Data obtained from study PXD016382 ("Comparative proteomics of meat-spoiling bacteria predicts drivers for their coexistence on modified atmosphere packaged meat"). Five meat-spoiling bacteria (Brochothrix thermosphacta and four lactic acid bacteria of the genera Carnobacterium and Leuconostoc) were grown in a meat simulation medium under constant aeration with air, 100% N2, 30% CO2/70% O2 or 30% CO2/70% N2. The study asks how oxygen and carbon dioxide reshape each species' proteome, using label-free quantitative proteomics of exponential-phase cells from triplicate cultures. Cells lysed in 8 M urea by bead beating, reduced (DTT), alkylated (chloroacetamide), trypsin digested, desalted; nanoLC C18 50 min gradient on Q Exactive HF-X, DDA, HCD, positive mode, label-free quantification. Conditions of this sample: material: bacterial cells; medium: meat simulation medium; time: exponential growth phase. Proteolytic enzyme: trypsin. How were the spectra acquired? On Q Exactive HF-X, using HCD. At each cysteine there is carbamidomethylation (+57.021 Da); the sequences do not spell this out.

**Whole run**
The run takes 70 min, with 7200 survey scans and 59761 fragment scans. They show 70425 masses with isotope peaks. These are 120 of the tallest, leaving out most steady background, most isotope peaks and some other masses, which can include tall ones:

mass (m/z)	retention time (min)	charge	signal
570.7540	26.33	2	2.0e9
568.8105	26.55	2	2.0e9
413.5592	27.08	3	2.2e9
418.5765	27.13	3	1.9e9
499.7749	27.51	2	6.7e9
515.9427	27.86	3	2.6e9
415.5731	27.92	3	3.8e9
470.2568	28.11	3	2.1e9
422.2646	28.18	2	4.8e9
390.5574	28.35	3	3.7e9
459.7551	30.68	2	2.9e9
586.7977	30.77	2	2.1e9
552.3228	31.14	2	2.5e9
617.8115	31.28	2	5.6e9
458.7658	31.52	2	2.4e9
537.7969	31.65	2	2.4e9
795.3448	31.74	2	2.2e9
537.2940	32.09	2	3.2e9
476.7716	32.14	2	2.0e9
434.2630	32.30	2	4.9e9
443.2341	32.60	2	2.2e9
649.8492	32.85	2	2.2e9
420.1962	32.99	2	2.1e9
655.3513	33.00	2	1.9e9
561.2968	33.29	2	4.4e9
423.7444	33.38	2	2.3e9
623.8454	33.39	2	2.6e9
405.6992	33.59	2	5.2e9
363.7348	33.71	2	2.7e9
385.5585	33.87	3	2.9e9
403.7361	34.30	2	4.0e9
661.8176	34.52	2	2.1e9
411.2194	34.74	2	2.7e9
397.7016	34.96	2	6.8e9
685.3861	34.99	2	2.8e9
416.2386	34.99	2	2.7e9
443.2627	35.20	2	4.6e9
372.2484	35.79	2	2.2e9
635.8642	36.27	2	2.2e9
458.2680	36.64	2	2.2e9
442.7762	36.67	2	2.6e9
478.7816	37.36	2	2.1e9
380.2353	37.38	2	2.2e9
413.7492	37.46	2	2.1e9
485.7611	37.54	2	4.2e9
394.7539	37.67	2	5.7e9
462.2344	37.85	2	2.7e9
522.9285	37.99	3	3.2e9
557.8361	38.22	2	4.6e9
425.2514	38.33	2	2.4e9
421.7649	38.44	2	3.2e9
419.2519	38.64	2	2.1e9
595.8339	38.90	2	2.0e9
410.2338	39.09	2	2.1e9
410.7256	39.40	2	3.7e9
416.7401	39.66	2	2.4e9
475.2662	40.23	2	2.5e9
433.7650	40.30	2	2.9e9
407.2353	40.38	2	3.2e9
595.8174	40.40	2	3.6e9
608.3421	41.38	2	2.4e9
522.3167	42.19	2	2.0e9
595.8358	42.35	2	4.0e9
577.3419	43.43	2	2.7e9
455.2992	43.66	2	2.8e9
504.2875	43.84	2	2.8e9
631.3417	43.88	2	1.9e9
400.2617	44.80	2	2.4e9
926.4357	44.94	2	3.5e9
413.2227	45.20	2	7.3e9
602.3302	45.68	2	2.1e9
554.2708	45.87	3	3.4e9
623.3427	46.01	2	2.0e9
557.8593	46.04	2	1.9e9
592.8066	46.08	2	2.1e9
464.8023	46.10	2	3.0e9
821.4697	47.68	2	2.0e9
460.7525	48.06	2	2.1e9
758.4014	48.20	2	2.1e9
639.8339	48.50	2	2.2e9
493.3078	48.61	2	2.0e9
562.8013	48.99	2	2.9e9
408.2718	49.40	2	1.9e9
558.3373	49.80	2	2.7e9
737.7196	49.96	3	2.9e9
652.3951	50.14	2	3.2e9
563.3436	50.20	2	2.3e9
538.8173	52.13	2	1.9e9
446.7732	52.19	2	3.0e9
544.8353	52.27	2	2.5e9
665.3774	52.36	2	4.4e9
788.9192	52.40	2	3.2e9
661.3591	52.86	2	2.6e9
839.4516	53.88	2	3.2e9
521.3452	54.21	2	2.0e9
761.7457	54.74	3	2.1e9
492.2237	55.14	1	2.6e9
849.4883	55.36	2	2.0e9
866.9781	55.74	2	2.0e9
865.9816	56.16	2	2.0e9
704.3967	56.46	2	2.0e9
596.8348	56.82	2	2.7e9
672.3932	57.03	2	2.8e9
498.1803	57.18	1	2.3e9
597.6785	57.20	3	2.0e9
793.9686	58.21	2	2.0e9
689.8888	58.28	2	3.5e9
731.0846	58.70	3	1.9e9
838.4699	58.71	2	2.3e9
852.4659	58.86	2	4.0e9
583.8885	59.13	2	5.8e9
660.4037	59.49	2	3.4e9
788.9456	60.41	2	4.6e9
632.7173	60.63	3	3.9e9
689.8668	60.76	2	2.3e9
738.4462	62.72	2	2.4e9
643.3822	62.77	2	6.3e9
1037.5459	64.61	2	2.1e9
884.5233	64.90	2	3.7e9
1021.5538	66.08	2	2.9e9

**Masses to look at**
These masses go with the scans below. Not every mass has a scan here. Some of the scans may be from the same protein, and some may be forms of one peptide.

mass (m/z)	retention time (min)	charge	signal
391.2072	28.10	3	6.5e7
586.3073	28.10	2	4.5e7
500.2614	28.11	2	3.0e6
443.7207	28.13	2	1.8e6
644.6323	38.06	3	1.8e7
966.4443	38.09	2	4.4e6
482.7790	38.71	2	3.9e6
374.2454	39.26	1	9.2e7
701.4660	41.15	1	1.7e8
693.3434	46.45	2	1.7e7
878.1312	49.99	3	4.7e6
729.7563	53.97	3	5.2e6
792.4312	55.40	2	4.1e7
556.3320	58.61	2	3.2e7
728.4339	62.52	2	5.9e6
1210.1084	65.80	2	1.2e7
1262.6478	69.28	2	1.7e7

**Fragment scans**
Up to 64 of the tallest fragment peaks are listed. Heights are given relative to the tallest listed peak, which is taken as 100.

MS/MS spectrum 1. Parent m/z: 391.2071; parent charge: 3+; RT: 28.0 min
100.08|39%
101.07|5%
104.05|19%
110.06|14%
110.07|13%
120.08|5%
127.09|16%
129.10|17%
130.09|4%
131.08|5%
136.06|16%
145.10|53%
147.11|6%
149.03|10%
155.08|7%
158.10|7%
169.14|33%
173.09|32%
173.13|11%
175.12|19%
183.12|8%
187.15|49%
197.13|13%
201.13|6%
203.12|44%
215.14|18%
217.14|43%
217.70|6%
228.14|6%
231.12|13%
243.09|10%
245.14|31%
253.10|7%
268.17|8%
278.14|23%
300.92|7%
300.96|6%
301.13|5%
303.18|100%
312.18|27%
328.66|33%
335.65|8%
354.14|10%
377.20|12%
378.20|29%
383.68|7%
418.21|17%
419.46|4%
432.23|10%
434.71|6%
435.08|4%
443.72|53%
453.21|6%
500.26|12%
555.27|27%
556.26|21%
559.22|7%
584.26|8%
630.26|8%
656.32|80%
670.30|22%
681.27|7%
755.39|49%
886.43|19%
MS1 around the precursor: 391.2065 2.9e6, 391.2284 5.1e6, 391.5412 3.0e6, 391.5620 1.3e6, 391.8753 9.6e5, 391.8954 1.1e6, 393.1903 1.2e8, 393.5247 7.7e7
Fragment matches:
175.12,y1
303.18,y2
418.21,y3
555.27,y4
278.14,y4^2+
656.32,y5
328.66,y5^2+
755.39,y6
378.20,y6^2+
886.43,y7
443.72,y7^2+
500.26,y8^2+
173.09,b2
434.71,y7-18^2+
155.08,b2-18
268.17,b3-18
145.10,a2
173.13,int(VT-28)
183.12,int(VT-18)
187.15,int(TI-28)
197.13,int(TI-18)
201.13,int(VT)
203.12,int(MV-28)
215.14,int(TI)
217.14,int(IM-28)
231.12,int(MV)
245.14,int(IM)
253.10,int(HD)
354.14,int(THD)
453.21,int(VTHD)
101.07,immonium Q
104.05,immonium M
110.07,immonium H
Top hit: ATIMVTHDQR (99%)

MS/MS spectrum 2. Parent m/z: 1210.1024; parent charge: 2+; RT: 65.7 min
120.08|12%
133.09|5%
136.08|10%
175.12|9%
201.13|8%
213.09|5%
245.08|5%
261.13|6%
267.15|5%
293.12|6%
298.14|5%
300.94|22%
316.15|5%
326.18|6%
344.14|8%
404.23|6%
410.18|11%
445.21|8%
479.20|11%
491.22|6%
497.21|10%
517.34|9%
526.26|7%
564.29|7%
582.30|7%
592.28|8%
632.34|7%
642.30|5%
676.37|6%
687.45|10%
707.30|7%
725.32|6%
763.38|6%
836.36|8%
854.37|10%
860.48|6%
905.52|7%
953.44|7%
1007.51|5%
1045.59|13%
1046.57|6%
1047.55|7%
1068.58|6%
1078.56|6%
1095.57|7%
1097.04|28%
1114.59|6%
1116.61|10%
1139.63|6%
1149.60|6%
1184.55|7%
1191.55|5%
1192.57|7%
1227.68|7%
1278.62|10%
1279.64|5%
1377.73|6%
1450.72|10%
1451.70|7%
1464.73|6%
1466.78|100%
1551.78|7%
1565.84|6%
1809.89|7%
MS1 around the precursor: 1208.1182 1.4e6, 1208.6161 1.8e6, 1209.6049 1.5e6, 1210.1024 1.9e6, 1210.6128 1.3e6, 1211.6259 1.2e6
Fragment matches:
517.34,y5
687.45,y7
905.52,y9
1068.58,y10
1139.63,y11
1466.78,y14
1565.84,y15
410.18,b3
497.21,b4
725.32,b6
854.37,b7
953.44,b8
479.20,b4-18
592.28,b5-18
836.36,b7-18
267.15,a2
201.13,int(SI)
245.08,int(DE)
298.14,int(DSI-18)
316.15,int(DSI)
326.18,int(EVP)
120.08,immonium F
136.08,immonium Y
Top hit: FFDSIDEVPTEAYSMGIGSILK (90%)

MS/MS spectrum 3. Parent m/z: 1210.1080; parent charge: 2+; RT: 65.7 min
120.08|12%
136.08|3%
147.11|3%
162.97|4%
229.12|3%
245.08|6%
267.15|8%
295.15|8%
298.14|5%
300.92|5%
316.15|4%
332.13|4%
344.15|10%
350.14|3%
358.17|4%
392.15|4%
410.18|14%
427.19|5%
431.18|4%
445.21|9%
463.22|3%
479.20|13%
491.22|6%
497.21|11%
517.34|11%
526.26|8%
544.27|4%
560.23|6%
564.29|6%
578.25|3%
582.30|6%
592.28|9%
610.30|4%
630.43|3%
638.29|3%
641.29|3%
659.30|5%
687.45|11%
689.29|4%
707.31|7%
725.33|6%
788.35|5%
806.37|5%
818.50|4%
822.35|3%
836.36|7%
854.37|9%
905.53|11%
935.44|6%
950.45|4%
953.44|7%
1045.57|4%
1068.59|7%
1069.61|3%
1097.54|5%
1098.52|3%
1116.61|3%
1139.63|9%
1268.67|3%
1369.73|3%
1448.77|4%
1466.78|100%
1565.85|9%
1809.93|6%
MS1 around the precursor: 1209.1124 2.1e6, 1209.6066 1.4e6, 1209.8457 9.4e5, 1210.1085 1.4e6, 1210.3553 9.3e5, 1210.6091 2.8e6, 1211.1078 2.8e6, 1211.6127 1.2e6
Same precursor as scan 2 and at about the same time. Shared peaks include that scan's b8, y5, y7, y9, y10, y11, y14 and y15.
Fragment matches:
147.11,y1
517.34,y5
630.43,y6
687.45,y7
818.50,y8
905.53,y9
1068.59,y10
1139.63,y11
1268.67,y12
1369.73,y13
1466.78,y14
1565.85,y15
1809.93,y17
295.15,b2
410.18,b3
497.21,b4
610.30,b5
725.33,b6
854.37,b7
953.44,b8
1448.77,y14-18
479.20,b4-18
592.28,b5-18
707.31,b6-18
836.36,b7-18
935.44,b8-18
267.15,a2
582.30,a5
229.12,int(ID)
245.08,int(DE)
298.14,int(DSI-18)
316.15,int(DSI)
332.13,int(FDS-18)
344.15,int(DEV)
350.14,int(FDS)
358.17,int(IDE)
431.18,int(DSID)
463.22,int(FDSI)
120.08,immonium F
136.08,immonium Y
Top hit: FFDSIDEVPTEAYSMGIGSILK (99%)

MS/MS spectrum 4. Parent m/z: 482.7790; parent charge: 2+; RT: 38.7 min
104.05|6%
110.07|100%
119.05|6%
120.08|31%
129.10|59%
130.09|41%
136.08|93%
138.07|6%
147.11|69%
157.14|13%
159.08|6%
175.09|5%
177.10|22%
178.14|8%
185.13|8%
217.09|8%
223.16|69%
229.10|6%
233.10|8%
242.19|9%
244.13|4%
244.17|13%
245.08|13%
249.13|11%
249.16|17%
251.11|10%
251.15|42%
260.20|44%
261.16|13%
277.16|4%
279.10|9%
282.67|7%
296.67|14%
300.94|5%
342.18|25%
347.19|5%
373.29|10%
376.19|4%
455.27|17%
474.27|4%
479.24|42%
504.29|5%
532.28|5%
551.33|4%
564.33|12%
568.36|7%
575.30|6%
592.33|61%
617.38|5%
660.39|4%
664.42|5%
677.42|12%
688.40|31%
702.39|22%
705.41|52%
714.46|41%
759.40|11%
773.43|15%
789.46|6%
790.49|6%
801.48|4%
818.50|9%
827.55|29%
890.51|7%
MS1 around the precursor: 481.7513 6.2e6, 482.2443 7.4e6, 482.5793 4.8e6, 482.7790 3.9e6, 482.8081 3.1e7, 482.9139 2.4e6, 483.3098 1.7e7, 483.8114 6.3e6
Fragment matches:
147.11,y1
244.17,y2
474.27,y4
688.40,y6
277.16,b2
129.10,y1-18
130.09,y1-17
249.16,a2
136.08,immonium Y
Top hit: LYTITEPK (70%)
Further peaks fit a co-eluting peptide: HINNLLLK/2 at m/z 482.81, with b2 251.15, y2 260.20, y3 373.29, b4 479.24, b5 592.33, b6 705.41, y6 714.46, b7 818.50, y7 827.55

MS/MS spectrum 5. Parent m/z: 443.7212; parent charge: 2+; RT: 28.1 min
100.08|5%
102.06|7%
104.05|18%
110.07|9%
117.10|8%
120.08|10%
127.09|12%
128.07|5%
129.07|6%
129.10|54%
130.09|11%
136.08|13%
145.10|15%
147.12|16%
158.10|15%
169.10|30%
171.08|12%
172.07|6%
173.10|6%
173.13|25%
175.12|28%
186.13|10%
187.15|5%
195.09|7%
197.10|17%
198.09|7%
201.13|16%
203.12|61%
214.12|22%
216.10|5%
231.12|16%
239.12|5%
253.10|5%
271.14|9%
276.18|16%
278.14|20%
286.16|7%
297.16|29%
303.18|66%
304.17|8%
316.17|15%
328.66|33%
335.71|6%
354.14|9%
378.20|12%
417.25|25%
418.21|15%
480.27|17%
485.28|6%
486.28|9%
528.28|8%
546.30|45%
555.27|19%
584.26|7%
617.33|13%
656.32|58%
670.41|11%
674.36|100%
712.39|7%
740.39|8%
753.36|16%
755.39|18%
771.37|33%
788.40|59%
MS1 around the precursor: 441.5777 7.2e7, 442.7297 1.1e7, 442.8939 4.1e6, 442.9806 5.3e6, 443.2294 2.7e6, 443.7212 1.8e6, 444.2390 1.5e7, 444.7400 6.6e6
Against scan 1, the neutral mass is about 285.17 Da lighter. The two peak together, so the shorter may have broken off the longer in the ion source. The peaks in common include that scan's y2, y3, y4, y4^2+, y5, y5^2+, y6 and y6^2+.
Fragment matches:
175.12,y1
303.18,y2
418.21,y3
555.27,y4
278.14,y4^2+
656.32,y5
328.66,y5^2+
755.39,y6
378.20,y6^2+
231.12,b2
584.26,b5
286.16,y2-17
203.12,a2
354.14,int(THD)
104.05,immonium M
110.07,immonium H
Top hit: MVTHDQR (99%)

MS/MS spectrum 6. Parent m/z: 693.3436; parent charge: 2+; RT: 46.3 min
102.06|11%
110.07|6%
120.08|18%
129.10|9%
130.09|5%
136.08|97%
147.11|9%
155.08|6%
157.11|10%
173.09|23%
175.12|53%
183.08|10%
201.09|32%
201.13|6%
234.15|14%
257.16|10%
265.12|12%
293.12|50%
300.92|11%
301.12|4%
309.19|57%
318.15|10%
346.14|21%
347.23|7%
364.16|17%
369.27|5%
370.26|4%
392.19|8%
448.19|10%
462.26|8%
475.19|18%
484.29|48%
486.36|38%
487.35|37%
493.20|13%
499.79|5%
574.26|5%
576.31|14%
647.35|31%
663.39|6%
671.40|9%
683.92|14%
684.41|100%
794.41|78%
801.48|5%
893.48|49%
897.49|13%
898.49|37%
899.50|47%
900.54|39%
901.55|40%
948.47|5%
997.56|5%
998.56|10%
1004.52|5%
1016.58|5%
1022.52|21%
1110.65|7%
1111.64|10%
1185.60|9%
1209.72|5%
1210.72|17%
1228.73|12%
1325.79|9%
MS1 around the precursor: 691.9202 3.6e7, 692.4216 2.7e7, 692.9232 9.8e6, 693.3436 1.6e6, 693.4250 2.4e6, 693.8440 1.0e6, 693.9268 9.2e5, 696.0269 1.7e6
Fragment matches:
147.11,y1
234.15,y2
347.23,y3
462.26,y4
576.31,y5
647.35,y6
794.41,y7
893.48,y8
1022.52,y9
1185.60,y10
201.09,b2
364.16,b3
493.20,b4
129.10,y1-18
130.09,y1-17
1004.52,y9-18
183.08,b2-18
346.14,b3-18
475.19,b4-18
574.26,b5-18
102.06,a1
173.09,a2
301.12,int(AND)
392.19,int(YEV)
448.19,int(FAND)
120.08,immonium F
136.08,immonium Y
Top hit: EAYEVFANDISK (99%)

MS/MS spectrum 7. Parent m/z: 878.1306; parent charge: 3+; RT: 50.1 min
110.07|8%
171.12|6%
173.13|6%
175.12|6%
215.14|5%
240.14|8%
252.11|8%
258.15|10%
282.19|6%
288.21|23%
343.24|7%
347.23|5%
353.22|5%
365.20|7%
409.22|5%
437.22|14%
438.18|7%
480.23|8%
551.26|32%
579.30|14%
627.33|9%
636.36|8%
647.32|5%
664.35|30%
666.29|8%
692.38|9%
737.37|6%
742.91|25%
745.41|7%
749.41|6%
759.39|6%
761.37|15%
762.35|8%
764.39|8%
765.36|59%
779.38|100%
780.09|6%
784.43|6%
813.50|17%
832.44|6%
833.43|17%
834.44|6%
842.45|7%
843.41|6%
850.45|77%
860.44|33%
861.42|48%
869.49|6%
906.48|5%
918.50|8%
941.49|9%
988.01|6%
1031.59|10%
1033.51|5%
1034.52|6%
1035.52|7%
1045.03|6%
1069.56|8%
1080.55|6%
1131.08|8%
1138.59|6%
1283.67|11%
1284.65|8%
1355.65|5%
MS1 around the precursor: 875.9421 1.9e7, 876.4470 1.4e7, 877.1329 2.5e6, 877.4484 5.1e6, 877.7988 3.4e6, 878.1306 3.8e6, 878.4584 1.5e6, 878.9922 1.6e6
Fragment matches:
175.12,y1
288.21,y2
627.33,y5
941.49,y8
1069.56,y9
842.45,y15^2+
906.48,y16^2+
988.01,y17^2+
1045.03,y18^2+
1080.55,y19^2+
1131.08,y20^2+
171.12,b2
258.15,b3
240.14,b3-18
353.22,b4-18
110.07,immonium H
Top hit: IGSITANYQADTITIQSQVHSDIR via the M+1 peak (99%)

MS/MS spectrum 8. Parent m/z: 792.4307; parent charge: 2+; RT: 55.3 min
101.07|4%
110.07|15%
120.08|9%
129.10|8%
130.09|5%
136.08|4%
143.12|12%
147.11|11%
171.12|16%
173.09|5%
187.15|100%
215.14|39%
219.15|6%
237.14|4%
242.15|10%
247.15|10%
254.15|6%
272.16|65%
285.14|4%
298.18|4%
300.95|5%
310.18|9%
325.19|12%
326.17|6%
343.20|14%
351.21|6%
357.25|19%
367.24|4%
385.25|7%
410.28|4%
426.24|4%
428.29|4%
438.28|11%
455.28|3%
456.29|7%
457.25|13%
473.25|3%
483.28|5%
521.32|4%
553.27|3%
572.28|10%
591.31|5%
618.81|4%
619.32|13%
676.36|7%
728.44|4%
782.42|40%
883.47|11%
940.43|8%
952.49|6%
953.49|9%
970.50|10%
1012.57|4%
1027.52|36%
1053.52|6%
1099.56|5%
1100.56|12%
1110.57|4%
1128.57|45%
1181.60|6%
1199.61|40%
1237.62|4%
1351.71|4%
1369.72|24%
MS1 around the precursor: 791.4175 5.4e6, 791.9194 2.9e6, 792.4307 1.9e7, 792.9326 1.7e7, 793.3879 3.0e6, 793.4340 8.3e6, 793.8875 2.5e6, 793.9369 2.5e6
Fragment matches:
147.11,y1
310.18,y2
457.25,y3
572.28,y4
782.42,y6
883.47,y7
970.50,y8
1027.52,y9
1128.57,y10
1199.61,y11
1369.72,y13
215.14,b2
272.16,b3
385.25,b4
456.29,b5
129.10,y1-18
130.09,y1-17
952.49,y8-18
1110.57,y10-18
1181.60,y11-18
591.31,y11-18^2+
1351.71,y13-18
676.36,y13-18^2+
254.15,b3-18
367.24,b4-18
438.28,b5-18
187.15,a2
357.25,a4
428.29,a5
143.12,int(IG-28)
171.12,int(IG)
173.09,int(AT)
242.15,int(GLA)
326.17,int(PLD)
343.20,int(GLAT)
473.25,int(PLDF)
120.08,immonium F
136.08,immonium Y
Top hit: TIGLATGSTPLDFYK (99%)

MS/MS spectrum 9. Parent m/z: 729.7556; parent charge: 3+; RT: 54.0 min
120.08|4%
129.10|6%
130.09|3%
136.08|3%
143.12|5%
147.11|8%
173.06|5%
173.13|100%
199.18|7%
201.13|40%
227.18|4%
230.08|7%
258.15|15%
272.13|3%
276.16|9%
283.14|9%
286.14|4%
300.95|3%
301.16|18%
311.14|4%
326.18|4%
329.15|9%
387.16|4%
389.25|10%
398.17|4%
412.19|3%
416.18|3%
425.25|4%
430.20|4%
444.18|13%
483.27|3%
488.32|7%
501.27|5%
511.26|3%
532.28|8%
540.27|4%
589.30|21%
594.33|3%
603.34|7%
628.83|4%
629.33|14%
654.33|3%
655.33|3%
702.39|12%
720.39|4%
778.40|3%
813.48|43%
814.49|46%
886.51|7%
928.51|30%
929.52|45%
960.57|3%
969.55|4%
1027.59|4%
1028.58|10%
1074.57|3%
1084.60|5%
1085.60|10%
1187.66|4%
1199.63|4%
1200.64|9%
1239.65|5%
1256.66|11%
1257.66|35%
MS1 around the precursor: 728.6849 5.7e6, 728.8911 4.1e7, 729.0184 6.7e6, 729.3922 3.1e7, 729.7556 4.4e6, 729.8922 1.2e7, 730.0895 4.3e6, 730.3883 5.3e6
Fragment matches:
147.11,y1
532.28,y6
589.30,y7
702.39,y8
886.51,y10
1074.57,b10
1187.66,b11
594.33,b11^2+
129.10,y1-18
130.09,y1-17
120.08,immonium F
Top hit: LTNFVANKGELIAIIGPSGSGK via the M+1 peak (80%)

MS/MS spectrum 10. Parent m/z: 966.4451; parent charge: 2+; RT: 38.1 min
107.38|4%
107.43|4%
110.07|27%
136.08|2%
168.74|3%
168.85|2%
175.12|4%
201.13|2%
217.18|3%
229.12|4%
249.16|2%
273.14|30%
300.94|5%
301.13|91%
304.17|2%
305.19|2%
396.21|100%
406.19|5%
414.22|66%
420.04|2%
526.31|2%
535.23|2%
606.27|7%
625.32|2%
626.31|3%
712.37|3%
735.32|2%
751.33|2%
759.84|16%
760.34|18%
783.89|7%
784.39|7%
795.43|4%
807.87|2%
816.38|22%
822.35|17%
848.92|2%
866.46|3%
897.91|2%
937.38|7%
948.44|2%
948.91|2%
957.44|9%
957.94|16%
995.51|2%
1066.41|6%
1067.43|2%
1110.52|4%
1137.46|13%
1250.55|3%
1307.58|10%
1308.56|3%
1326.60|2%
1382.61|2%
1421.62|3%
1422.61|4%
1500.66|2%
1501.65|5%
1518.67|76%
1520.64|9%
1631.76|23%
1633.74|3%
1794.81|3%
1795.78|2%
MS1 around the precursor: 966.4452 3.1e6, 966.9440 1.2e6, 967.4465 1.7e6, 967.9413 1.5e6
Fragment matches:
175.12,y1
406.19,y3
535.23,y4
606.27,y5
735.32,y6
822.35,y7
937.38,y8
1066.41,y9
1137.46,y10
1250.55,y11
1307.58,y12
1421.62,y13
1518.67,y14
759.84,y14^2+
1631.76,y15
816.38,y15^2+
1794.81,y16
897.91,y16^2+
301.13,b2
414.22,b3
625.32,b5
795.43,b7
866.46,b8
995.51,b9
1110.52,b10
1326.60,b12
1500.66,y14-18
1501.65,y14-17
751.33,y14-17^2+
807.87,y15-17^2+
396.21,b3-18
273.14,a2
957.44,p-18^2+
957.94,p-17^2+
110.07,immonium H
136.08,immonium Y
760.34,y14^2+ isotope
1422.61,y13 isotope
Top hit: HYLPNGLAEDSEAECAR (99%)

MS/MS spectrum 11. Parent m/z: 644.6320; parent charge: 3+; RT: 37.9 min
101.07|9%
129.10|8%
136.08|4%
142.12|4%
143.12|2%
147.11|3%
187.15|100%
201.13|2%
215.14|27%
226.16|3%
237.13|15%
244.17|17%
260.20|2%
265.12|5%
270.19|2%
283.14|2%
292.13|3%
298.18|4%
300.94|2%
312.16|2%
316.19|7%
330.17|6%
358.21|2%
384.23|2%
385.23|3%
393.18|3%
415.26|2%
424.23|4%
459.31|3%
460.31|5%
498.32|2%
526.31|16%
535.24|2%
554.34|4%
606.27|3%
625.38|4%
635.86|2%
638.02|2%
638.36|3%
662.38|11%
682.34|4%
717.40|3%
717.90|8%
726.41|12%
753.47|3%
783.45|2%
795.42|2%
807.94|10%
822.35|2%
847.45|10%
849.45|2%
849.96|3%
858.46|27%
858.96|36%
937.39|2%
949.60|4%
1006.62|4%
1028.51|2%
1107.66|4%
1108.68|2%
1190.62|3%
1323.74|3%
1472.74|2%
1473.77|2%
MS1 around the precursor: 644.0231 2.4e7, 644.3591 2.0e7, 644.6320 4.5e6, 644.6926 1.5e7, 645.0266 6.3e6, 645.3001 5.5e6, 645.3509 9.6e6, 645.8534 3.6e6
Same neutral mass as scan 10, in a different charge state and at about the same time. Shared peaks include scan 10's b7, y4, y5 and y7.
Fragment matches:
535.24,y4
606.27,y5
822.35,y7
682.34,b6
795.42,b7
136.08,immonium Y
Top hit: HYLPNGLAEDSEAECAR (90%)
Further peaks fit a co-eluting peptide: TITYQSETGPVKVPANPK/3 at m/z 644.02, with y1 147.11, b2 215.14, y2 244.17, b3 316.19, y3 358.21, y5 526.31, y7 753.47, y9 949.60, y10 1006.62, y11 1107.66, y13 1323.74

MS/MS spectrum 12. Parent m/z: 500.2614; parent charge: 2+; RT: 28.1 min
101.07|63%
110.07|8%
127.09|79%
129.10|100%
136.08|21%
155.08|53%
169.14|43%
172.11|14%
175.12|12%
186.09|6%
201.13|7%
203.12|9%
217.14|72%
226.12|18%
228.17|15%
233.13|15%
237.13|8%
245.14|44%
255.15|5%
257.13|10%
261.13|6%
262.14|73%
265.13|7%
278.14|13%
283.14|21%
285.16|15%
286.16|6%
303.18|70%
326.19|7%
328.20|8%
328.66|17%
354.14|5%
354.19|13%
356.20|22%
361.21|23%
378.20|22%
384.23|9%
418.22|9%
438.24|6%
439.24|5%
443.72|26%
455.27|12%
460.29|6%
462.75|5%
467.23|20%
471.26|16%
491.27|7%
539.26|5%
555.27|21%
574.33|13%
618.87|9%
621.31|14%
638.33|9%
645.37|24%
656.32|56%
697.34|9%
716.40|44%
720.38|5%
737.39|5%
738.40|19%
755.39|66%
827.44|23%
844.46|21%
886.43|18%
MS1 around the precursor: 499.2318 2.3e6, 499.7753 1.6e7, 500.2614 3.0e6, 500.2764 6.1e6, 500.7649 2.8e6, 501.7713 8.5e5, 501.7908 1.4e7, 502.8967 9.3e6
Against scan 5, the neutral mass is about 113.08 Da heavier. Recurring here: scan 5's y2, y3, y4, y4^2+, y5, y5^2+, y6 and y6^2+. Shifted by that mass: scan 5's b5 to 697.34 (b6 here).
Fragment matches:
175.12,y1
303.18,y2
418.22,y3
555.27,y4
278.14,y4^2+
656.32,y5
328.66,y5^2+
755.39,y6
378.20,y6^2+
886.43,y7
443.72,y7^2+
245.14,b2
697.34,b6
286.16,y2-17
217.14,a2
354.14,int(THD)
101.07,immonium Q
110.07,immonium H
Top hit: IMVTHDQR (99%)

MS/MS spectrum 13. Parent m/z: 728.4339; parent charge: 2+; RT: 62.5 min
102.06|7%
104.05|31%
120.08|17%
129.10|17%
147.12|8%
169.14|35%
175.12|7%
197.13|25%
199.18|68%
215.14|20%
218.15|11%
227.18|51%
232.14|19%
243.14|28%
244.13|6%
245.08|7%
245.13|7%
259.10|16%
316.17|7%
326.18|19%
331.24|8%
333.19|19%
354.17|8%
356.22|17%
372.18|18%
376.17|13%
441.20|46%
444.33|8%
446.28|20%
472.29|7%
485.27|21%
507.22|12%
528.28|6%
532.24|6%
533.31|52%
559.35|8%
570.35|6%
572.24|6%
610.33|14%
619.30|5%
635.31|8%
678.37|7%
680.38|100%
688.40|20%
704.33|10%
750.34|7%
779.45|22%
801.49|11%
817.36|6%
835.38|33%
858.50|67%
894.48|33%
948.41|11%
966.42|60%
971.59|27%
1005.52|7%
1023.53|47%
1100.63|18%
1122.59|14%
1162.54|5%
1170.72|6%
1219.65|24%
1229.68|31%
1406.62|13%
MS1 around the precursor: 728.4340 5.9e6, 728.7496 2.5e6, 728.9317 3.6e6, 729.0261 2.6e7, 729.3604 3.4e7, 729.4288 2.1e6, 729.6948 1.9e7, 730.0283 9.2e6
Fragment matches:
147.12,y1
218.15,y2
331.24,y3
444.33,y4
559.35,y5
688.40,y6
801.49,y7
858.50,y8
971.59,y9
1100.63,y10
1229.68,y11
227.18,b2
356.22,b3
485.27,b4
129.10,y1-18
199.18,a2
354.17,int(LEE-18)
372.18,int(LEE)
102.06,immonium E
Top hit: LLEELGIEDLLAK (90%)

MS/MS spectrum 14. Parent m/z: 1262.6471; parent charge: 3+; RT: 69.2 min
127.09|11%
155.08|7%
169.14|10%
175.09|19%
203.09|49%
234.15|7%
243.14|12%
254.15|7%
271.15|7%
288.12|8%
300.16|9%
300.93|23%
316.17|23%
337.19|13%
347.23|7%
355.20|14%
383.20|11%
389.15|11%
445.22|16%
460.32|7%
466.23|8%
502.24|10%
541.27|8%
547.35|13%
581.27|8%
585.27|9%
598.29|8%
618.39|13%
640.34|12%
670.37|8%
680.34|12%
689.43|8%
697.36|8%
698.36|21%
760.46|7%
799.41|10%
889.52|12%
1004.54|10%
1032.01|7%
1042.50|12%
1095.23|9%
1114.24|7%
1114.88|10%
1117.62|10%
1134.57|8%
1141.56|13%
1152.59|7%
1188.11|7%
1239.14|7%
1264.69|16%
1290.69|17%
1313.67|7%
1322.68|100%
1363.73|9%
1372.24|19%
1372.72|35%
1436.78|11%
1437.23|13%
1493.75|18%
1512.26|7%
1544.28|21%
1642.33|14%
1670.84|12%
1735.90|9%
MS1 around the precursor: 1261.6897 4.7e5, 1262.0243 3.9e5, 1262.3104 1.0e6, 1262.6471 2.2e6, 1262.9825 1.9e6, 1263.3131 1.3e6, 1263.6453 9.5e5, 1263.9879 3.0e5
Fragment matches:
234.15,y2
347.23,y3
460.32,y4
547.35,y5
618.39,y6
689.43,y7
760.46,y8
889.52,y9
1004.54,y10
1117.62,y11
1264.69,y12
1032.01,y19^2+
1152.59,y21^2+
1188.11,y22^2+
1322.68,y25^2+
1372.24,y26^2+
1493.75,y28^2+
1544.28,y29^2+
1642.33,y31^2+
1670.84,y32^2+
203.09,b2
316.17,b3
445.22,b4
502.24,b5
698.36,b7
799.41,b8
1042.50,b10
1141.56,b11
1290.69,y25-64^2+
1313.67,y25-18^2+
1363.73,y26-17^2+
680.34,b7-18
175.09,a2
670.37,a7
127.09,int(GP-28)
155.08,int(GP)
243.14,int(IE)
254.15,int(GPV)
300.16,int(IEG)
355.20,int(GPVT)
383.20,int(EGPV)
541.27,int(PVTNE)
640.34,int(PVTNEV)
Top hit: AMIEGPVTNEVPATALQSHDNVM(+15.99)VFLDEAAASLLSK via the M+1 peak (95%)

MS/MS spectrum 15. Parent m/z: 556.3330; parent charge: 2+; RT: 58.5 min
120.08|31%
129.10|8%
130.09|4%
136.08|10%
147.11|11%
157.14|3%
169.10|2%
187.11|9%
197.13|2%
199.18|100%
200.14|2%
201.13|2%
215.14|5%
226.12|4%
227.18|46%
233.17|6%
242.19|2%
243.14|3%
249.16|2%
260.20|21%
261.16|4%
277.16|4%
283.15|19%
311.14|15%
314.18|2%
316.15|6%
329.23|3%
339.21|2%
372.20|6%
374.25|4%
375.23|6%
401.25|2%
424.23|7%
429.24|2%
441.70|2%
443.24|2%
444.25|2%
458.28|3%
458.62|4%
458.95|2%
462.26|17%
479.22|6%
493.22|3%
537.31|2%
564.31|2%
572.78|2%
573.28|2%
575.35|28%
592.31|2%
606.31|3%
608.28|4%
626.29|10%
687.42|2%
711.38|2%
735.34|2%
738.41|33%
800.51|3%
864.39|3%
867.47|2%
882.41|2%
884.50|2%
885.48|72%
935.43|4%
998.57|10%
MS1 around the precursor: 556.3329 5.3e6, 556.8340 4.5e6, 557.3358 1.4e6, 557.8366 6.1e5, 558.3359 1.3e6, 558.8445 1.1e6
Fragment matches:
147.11,y1
260.20,y2
375.23,y3
462.26,y4
575.35,y5
738.41,y6
885.48,y7
443.24,y7^2+
998.57,y8
227.18,b2
374.25,b3
537.31,b4
129.10,y1-18
130.09,y1-17
242.19,y2-18
444.25,y4-18
867.47,y7-18
199.18,a2
201.13,int(LS)
233.17,int(LF-28)
249.16,int(YL-28)
261.16,int(LF)
277.16,int(YL)
283.15,int(FY-28)
311.14,int(FY)
316.15,int(LSD)
424.23,int(LFY)
429.24,int(LSDI)
479.22,int(YLSD)
120.08,immonium F
136.08,immonium Y
Top hit: LLFYLSDIK (99%)

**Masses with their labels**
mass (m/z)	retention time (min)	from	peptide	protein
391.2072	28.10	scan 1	ATIMVTHDQR	bceA
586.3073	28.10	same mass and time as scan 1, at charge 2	ATIMVTHDQR	bceA
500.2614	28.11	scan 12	IMVTHDQR	bceA
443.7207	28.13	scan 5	MVTHDQR	bceA
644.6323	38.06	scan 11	HYLPNGLAEDSEAECAR	nagB
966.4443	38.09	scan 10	HYLPNGLAEDSEAECAR	nagB
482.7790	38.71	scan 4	LYTITEPK (uncertain)	Uncharacterized protein (A0A2X0S1Y2), if the peptide is right
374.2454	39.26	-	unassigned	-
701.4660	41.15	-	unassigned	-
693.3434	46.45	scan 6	EAYEVFANDISK	nagB
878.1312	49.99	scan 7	IGSITANYQADTITIQSQVHSDIR via the M+1 peak	Uncharacterized protein (A0A2X0S1Y2)
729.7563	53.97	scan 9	LTNFVANKGELIAIIGPSGSGK via the M+1 peak (uncertain)	bceA, if the peptide is right
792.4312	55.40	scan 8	TIGLATGSTPLDFYK	nagB
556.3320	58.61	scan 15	LLFYLSDIK	Uncharacterized protein (A0A2X0S1Y2)
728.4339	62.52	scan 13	LLEELGIEDLLAK	bceA
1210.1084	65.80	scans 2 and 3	FFDSIDEVPTEAYSMGIGSILK	nagB
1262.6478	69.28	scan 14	AMIEGPVTNEVPATALQSHDNVM(+15.99)VFLDEAAASLLSK via the M+1 peak	nagB

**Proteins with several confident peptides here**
- Scans 1, 5, 12 and 13: 4 peptides of Putative hemin import ATP-binding protein HrtA (bceA, A0A1D2KUT7). These scans cover residues 125-137 and 194-203 of its 222 residues. Scan 9 may belong here too.
- Scans 2, 3, 6, 8, 10, 11 and 14: 5 peptides of Glucosamine-6-phosphate deaminase (nagB, A0A1D2KWV1). These scans cover residues 15-26, 31-45, 93-109, 161-182 and 201-236 of its 236 residues.
- Scans 7 and 15: 2 peptides of Uncharacterized protein (BTBSAS_20257, A0A2X0S1Y2). These scans cover residues 55-78 and 91-99 of its 99 residues. Scan 4 may belong here too.